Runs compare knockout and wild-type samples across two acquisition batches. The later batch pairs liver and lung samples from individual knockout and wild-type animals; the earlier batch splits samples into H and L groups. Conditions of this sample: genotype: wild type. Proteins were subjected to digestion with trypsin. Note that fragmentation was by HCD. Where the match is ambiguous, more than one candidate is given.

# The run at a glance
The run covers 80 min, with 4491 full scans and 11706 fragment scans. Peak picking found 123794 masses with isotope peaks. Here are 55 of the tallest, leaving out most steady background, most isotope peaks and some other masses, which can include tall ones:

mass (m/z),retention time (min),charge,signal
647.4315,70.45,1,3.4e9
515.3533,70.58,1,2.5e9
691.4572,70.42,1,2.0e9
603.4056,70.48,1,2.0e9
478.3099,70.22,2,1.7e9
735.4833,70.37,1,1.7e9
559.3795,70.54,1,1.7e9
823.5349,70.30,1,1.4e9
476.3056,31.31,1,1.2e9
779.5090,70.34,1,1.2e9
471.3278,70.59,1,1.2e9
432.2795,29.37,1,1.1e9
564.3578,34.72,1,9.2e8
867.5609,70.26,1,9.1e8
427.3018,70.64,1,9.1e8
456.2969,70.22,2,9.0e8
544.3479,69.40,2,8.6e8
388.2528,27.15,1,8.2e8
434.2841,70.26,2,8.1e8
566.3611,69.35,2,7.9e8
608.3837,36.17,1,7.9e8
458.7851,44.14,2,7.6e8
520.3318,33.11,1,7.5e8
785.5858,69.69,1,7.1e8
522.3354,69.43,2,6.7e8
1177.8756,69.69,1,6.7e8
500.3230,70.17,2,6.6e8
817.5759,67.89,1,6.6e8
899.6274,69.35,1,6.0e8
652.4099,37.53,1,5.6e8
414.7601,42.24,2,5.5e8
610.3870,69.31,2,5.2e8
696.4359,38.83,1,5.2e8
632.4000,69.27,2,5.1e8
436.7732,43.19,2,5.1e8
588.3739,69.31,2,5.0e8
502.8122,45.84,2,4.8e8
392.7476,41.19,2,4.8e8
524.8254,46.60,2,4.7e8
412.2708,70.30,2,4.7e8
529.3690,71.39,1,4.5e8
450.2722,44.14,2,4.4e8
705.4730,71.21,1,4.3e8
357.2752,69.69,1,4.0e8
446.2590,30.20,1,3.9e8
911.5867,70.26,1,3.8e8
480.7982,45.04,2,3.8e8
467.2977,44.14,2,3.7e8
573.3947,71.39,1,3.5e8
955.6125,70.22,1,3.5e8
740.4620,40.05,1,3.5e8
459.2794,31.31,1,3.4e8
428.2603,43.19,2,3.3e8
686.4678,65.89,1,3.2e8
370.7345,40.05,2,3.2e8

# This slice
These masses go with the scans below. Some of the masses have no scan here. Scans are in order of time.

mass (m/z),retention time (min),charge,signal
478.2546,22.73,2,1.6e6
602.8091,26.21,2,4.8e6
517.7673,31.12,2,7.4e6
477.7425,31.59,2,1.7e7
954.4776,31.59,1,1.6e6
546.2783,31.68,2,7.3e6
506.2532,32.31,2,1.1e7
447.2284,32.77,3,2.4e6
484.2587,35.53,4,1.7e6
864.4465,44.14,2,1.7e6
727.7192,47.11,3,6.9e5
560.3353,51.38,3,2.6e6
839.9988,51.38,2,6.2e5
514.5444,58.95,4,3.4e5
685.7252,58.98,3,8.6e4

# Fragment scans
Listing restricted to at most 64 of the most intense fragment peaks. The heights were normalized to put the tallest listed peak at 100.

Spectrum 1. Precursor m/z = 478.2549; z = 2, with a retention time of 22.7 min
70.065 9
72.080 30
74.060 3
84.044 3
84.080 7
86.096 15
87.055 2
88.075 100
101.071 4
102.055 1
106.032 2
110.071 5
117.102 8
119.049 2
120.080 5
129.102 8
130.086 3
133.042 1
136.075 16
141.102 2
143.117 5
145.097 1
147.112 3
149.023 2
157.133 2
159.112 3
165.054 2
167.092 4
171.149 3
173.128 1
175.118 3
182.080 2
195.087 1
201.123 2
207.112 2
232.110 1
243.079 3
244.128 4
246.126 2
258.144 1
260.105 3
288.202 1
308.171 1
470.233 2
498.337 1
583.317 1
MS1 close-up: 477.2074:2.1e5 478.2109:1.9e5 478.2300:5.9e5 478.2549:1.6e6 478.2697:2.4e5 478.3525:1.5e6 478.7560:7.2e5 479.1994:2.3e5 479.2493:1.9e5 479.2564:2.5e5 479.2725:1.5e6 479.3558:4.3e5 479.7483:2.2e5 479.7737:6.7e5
Assigned peaks: [(72.080, "immonium V"), (84.044, "immonium E-H2O"), (84.080, "immonium K-NH3"), (86.096, "immonium L/I"), (102.055, "immonium E"), (110.071, "immonium H"), (129.102, "y1-H2O"), (130.086, "y1-NH3"), (133.042, "immonium C(cam)"), (147.112, "y1"), (232.110, "a2"), (258.144, "y2-H2O"), (260.105, "b2"), (470.233, "y3"), (583.317, "y4")]
Putative peptide: VC(cam)LLH(cam)EK [0.40]

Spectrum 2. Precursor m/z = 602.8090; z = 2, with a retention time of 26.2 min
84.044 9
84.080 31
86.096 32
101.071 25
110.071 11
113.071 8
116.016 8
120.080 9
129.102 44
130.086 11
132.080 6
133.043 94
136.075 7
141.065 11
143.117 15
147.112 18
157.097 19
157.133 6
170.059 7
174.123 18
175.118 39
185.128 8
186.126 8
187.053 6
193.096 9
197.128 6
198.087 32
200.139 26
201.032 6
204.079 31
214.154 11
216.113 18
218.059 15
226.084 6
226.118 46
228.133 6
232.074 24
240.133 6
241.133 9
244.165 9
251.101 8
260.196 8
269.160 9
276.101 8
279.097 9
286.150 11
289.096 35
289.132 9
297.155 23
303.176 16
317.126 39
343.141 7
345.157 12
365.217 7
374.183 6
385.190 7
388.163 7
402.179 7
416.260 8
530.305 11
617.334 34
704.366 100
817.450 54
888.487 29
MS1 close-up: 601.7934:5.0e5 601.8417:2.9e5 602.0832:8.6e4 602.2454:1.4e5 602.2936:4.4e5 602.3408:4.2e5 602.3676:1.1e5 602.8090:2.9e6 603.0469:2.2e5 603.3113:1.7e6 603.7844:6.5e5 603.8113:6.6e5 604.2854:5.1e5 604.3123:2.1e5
Assigned peaks: [(84.044, "immonium Q-NH3"), (86.096, "immonium L/I"), (101.071, "immonium Q"), (129.102, "a2"), (133.043, "immonium C(cam)"), (157.097, "b2"), (175.118, "y1"), (286.150, "y2-NH3"), (289.096, "internal GC(cam)A"), (289.132, "a3"), (303.176, "y2"), (317.126, "b3"), (345.157, "internal C(cam)AL"), (388.163, "b4"), (402.179, "internal GC(cam)AL"), (416.260, "y3"), (530.305, "y4"), (617.334, "y5"), (704.366, "y6"), (817.450, "y7"), (888.487, "y8")]
Putative peptide: VGC(cam)ALSSNIQR [0.99]

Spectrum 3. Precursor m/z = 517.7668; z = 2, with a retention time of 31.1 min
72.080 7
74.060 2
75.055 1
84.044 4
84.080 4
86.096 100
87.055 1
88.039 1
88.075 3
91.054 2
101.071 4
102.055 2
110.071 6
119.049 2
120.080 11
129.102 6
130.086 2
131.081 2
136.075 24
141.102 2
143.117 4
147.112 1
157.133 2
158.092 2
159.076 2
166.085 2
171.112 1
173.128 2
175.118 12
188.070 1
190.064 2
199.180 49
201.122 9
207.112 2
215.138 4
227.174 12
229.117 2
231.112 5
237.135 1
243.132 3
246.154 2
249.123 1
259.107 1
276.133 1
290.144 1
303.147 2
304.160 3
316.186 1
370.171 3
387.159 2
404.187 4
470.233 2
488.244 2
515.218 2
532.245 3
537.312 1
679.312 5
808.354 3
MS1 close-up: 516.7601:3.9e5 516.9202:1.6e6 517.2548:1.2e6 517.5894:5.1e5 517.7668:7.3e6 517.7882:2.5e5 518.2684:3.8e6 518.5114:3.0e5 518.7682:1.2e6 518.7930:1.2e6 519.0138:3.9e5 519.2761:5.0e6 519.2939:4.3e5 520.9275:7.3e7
Assigned peaks: [(84.044, "immonium E-H2O"), (86.096, "immonium L/I"), (87.055, "immonium N"), (88.039, "immonium D"), (101.071, "immonium Q"), (102.055, "immonium E"), (120.080, "immonium F"), (158.092, "y1-NH3"), (175.118, "y1"), (199.180, "a2"), (215.138, "internal LE-CO"), (227.174, "b2"), (243.132, "internal LE"), (276.133, "internal FQ"), (290.144, "y2"), (387.159, "y3-NH3"), (404.187, "y3"), (515.218, "y4-NH3"), (532.245, "y4"), (679.312, "y5"), (808.354, "y6")]
Putative peptide: LLEFQNDR [0.99]

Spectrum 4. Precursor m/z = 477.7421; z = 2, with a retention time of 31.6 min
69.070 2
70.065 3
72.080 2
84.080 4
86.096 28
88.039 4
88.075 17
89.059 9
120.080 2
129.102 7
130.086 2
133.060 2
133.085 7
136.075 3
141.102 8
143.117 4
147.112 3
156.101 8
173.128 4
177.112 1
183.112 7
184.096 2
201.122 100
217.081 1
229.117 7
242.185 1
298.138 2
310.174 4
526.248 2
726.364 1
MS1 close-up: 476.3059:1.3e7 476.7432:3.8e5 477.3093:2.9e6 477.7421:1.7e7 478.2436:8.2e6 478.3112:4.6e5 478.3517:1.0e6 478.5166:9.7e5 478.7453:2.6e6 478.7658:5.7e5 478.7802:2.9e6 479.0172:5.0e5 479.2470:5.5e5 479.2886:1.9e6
Assigned peaks: [(84.080, "immonium K-NH3"), (86.096, "immonium L/I"), (88.039, "a1"), (129.102, "y1-H2O"), (130.086, "y1-NH3"), (136.075, "immonium Y"), (147.112, "y1"), (201.122, "a2"), (217.081, "internal SE"), (229.117, "b2"), (298.138, "b3-H2O"), (310.174, "y2"), (526.248, "y4"), (726.364, "y6")]
Putative peptide: DISLSEYK [0.95]

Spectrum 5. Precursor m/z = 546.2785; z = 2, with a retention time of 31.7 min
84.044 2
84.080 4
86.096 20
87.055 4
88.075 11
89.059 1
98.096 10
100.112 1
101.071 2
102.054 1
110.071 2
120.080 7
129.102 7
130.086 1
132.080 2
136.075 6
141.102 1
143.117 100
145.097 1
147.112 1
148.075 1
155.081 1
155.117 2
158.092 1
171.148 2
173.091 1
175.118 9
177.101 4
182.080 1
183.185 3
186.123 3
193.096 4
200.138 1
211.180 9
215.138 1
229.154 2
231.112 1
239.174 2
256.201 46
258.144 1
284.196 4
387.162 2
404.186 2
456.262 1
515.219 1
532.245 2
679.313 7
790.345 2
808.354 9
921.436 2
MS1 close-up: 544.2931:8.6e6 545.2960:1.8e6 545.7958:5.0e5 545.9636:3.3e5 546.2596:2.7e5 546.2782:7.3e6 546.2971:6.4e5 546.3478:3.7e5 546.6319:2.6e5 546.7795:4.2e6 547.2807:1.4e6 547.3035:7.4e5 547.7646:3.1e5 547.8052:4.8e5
Compared with scan 3, the neutral mass is about 57.02 Da heavier. The peaks in common include scan 3's y1, y3, y4, y5 and y6. Shifted by that mass: scan 3's b2 to 284.196.
Assigned peaks: [(84.044, "immonium E-H2O"), (86.096, "immonium L/I"), (87.055, "immonium N"), (101.071, "immonium Q"), (102.054, "immonium E"), (120.080, "immonium F"), (143.117, "a1"), (158.092, "y1-NH3"), (175.118, "y1"), (256.201, "a2"), (284.196, "b2"), (387.162, "y3-NH3"), (404.186, "y3"), (515.219, "y4-NH3"), (532.245, "y4"), (679.313, "y5"), (790.345, "y6-H2O"), (808.354, "y6"), (921.436, "y7")]
Putative peptide: (cam)-LLEFQNDR [0.90]

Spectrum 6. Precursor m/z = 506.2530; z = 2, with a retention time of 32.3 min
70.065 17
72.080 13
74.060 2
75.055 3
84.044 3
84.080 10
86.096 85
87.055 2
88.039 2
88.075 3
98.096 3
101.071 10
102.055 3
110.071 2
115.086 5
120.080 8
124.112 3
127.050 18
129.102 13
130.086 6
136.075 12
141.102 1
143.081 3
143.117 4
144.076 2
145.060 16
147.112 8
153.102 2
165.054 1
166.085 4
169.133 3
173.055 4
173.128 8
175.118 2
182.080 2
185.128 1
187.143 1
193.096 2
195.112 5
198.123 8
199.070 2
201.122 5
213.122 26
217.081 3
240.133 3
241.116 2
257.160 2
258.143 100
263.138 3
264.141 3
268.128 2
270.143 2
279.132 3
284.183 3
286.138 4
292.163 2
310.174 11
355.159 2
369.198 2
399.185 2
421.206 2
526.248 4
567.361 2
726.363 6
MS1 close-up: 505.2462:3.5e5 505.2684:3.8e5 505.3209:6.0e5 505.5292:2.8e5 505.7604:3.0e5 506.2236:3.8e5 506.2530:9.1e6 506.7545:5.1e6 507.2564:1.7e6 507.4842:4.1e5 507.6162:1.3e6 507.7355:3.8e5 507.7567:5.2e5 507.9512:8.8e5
Relative to scan 4, the neutral mass is about 57.02 Da heavier. Shared peaks include scan 4's y1, y2, y4 and y6. Moved by the same mass: that scan's b2 to 286.138.
Assigned peaks: [(84.044, "immonium E-H2O"), (84.080, "immonium K-NH3"), (86.096, "immonium L/I"), (88.039, "immonium D"), (102.055, "immonium E"), (129.102, "y1-H2O"), (130.086, "y1-NH3"), (136.075, "immonium Y"), (145.060, "a1"), (147.112, "y1"), (173.055, "b1"), (173.128, "internal IS-CO"), (199.070, "internal SE-H2O"), (201.122, "internal IS"), (217.081, "internal SE"), (258.143, "a2"), (268.128, "b2-H2O"), (286.138, "b2"), (292.163, "y2-H2O"), (310.174, "y2"), (355.159, "b3-H2O"), (421.206, "y3-H2O"), (526.248, "y4"), (726.363, "y6")]
Putative peptide: (cam)-DISLSEYK [0.65]

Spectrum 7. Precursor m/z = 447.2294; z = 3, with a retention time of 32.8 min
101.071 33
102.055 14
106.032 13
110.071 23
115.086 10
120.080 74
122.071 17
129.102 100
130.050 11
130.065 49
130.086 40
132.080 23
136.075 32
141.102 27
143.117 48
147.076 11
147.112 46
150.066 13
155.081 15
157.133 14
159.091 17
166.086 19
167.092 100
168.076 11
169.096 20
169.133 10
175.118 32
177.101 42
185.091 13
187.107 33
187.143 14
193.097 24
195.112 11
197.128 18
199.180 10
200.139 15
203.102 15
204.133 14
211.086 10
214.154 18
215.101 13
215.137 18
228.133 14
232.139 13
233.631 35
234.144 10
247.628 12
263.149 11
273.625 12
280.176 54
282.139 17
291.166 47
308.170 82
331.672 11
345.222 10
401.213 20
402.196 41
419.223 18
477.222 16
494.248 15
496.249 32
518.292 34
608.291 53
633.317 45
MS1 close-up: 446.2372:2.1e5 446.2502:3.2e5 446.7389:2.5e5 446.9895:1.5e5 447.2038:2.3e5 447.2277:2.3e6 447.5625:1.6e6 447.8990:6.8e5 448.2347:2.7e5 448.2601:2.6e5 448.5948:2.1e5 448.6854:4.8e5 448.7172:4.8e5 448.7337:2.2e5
Assigned peaks: [(101.071, "immonium Q"), (110.071, "immonium H"), (129.102, "y1-H2O"), (130.086, "y1-NH3"), (147.112, "y1"), (159.091, "immonium W"), (167.092, "a1"), (234.144, "y2"), (247.628, "b3++"), (280.176, "a2"), (291.166, "y3"), (308.170, "b2"), (401.213, "y4-H2O"), (402.196, "y4-NH3"), (419.223, "y4"), (494.248, "b3"), (518.292, "y5"), (608.291, "b4"), (633.317, "y6")]
Putative peptide: (cam)-HLWNVDVQGSK [0.60] / H(cam)LWNVDVQGSK [0.10]

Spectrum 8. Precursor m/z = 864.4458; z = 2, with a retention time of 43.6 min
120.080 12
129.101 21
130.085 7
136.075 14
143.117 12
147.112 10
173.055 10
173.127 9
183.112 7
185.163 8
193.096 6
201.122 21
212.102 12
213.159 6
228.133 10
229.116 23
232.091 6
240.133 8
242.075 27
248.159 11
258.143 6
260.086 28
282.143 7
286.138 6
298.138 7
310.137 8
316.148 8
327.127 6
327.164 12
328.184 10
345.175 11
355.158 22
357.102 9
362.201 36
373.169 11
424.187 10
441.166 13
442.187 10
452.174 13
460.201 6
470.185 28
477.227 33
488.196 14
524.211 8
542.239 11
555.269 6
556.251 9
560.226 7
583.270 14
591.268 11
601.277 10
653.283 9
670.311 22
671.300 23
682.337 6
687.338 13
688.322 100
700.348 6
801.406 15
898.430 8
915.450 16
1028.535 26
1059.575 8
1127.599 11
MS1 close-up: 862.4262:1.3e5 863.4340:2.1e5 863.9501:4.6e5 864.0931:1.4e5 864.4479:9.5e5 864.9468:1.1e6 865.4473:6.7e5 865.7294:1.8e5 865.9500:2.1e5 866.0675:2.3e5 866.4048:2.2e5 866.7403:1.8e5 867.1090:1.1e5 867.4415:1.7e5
Assigned peaks: [(129.101, "y1-H2O"), (130.085, "y1-NH3"), (147.112, "y1"), (173.055, "b2"), (173.127, "internal SI-CO"), (183.112, "internal SI-H2O"), (185.163, "internal LV-CO"), (201.122, "internal SI"), (212.102, "internal PN"), (213.159, "internal LV"), (228.133, "internal IN"), (229.116, "internal ID"), (232.091, "a3"), (240.133, "internal GSI-H2O"), (242.075, "b3-H2O"), (248.159, "y2"), (258.143, "internal GSI"), (260.086, "b3"), (298.138, "internal SID-H2O"), (316.148, "internal SID"), (327.127, "internal PNN(deam)"), (328.184, "internal DLV"), (345.175, "y3-NH3"), (355.158, "b4-H2O"), (362.201, "y3"), (373.169, "b4"), (460.201, "y4-NH3"), (470.185, "b5-H2O"), (477.227, "y4"), (488.196, "b5"), (583.270, "b6-H2O"), (591.268, "y5"), (601.277, "b6"), (670.311, "y6-H2O"), (671.300, "y6-NH3"), (682.337, "b7-H2O"), (688.322, "y6"), (700.348, "b7"), (801.406, "y7"), (915.450, "y8"), (1028.535, "y9"), (1127.599, "y10")]
Putative peptide: DGSIDLVINLPNN(deam)NTK [0.85] / DGSIDLVINLPNNN(deam)TK [0.10]

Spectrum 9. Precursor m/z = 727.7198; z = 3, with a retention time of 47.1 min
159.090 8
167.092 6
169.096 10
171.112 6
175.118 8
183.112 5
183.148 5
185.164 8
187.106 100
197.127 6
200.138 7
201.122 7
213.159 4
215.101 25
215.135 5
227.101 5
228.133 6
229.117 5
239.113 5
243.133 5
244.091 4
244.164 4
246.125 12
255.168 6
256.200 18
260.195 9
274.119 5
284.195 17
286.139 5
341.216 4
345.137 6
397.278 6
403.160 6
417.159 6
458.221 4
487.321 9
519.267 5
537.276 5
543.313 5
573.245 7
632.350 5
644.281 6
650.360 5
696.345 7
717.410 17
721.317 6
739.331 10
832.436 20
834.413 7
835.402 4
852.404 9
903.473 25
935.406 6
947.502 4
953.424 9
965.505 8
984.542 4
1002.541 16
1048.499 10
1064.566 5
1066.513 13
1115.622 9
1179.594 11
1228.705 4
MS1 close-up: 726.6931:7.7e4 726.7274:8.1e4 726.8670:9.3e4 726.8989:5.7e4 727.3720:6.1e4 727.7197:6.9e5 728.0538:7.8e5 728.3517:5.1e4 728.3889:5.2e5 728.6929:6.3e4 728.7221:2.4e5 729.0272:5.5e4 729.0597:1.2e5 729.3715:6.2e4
Assigned peaks: [(171.112, "internal LG"), (185.164, "internal IV-CO"), (187.106, "a2"), (200.138, "internal NL-CO"), (201.122, "internal DL-CO"), (213.159, "internal IV"), (215.101, "b2"), (228.133, "internal NL"), (229.117, "internal DL"), (239.113, "internal HT"), (244.091, "internal EN"), (244.164, "y4++"), (260.195, "y2"), (284.195, "internal IVA"), (286.139, "internal DLG"), (341.216, "internal NLL"), (345.137, "internal TEN"), (397.278, "internal LIVA"), (417.159, "b4"), (458.221, "internal TENL"), (487.321, "y4"), (717.410, "y6"), (832.436, "y7"), (903.473, "y8"), (953.424, "b9"), (1002.541, "y9"), (1048.499, "b10-H2O"), (1066.513, "b10"), (1115.622, "y10"), (1179.594, "b11"), (1228.705, "y11")]
Putative peptide: DVSDLGQHTLIVADTENLLK [0.99]

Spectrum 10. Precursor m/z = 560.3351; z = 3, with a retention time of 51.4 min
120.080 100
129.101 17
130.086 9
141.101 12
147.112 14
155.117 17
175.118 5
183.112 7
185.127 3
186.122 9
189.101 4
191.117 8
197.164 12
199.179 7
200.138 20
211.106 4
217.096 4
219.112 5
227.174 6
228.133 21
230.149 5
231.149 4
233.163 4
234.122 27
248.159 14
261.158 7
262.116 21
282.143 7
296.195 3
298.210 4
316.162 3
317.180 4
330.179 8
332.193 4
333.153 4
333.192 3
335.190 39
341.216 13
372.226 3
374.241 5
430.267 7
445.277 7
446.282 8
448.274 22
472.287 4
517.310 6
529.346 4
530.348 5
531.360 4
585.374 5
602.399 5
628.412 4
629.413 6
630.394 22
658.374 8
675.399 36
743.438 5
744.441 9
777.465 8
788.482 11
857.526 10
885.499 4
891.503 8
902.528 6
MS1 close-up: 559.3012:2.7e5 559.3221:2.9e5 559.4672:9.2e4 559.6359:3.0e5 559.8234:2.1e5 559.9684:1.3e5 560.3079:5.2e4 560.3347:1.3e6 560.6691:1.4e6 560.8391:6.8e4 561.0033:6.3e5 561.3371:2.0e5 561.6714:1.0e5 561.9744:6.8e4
Assigned peaks: [(120.080, "immonium F"), (129.101, "y1-H2O"), (130.086, "y1-NH3"), (147.112, "y1"), (185.127, "internal IA"), (186.122, "b1"), (191.117, "internal AF-CO"), (199.179, "internal LI-CO"), (200.138, "internal NI-CO"), (219.112, "internal AF"), (227.174, "internal LI"), (228.133, "internal NI"), (230.149, "y2-H2O"), (233.163, "internal FL-CO"), (234.122, "internal FN-CO"), (248.159, "y2"), (261.158, "internal FL"), (262.116, "internal FN"), (298.210, "internal LIA"), (316.162, "b2-NH3"), (317.180, "y3-H2O"), (332.193, "internal IAF"), (333.153, "internal AFN"), (333.192, "b2"), (335.190, "y3"), (341.216, "internal INL"), (374.241, "internal FLI"), (430.267, "y4-H2O"), (445.277, "internal FLIA"), (448.274, "y4"), (602.399, "a5"), (630.394, "b5"), (658.374, "y6-NH3"), (675.399, "y6"), (777.465, "b6"), (788.482, "y7"), (885.499, "y8-NH3"), (891.503, "b7"), (902.528, "y8")]
Putative peptide: (cam)-KFLIAFNINLLSTK [0.85]

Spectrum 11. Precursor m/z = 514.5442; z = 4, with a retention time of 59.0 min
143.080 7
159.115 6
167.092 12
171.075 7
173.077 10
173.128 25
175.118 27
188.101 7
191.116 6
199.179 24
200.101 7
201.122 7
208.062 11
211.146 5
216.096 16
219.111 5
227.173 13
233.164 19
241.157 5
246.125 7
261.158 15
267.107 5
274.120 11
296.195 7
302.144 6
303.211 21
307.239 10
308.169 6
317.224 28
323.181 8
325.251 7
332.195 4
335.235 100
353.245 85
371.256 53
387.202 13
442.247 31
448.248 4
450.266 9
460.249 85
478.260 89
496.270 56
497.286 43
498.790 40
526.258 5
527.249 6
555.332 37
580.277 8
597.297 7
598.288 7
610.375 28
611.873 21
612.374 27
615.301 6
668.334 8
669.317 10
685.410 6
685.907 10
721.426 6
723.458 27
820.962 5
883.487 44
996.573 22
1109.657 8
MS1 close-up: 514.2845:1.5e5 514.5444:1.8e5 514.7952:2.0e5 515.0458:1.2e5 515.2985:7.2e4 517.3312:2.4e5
Assigned peaks: [(175.118, "y1"), (188.101, "a2"), (200.101, "internal AGA"), (216.096, "b2"), (303.211, "y2"), (332.195, "internal AFL"), (387.202, "internal LLC(cam)"), (442.247, "y6++"), (497.286, "y3"), (498.790, "y7++"), (526.258, "b6-H2O"), (527.249, "b6-NH3"), (555.332, "y8++"), (597.297, "b7-H2O"), (610.375, "y4"), (611.873, "y9++"), (612.374, "y9++ M+1"), (615.301, "b7"), (668.334, "b8-H2O"), (669.317, "b8-NH3"), (685.410, "y10++"), (685.907, "y10++ M+1"), (723.458, "y5"), (883.487, "y6"), (996.573, "y7"), (1109.657, "y8")]
Putative peptide: NTSLAGAAFLLLC(cam)LLH(cam)KR [0.90]

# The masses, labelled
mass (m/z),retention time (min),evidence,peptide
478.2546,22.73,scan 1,VC(cam)LLH(cam)EK (only a guess)
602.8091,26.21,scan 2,VGC(cam)ALSSNIQR
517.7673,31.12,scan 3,LLEFQNDR
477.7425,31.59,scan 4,DISLSEYK
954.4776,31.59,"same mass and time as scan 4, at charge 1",DISLSEYK
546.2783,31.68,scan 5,(cam)-LLEFQNDR
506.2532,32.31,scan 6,(cam)-DISLSEYK (uncertain)
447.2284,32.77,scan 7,(cam)-HLWNVDVQGSK (uncertain)
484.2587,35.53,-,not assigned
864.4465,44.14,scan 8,DGSIDLVINLPNN(deam)NTK (site uncertain)
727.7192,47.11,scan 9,DVSDLGQHTLIVADTENLLK
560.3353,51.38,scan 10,(cam)-KFLIAFNINLLSTK
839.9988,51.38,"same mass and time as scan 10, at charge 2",(cam)-KFLIAFNINLLSTK
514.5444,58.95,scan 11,NTSLAGAAFLLLC(cam)LLH(cam)KR
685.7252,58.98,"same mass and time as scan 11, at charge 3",NTSLAGAAFLLLC(cam)LLH(cam)KR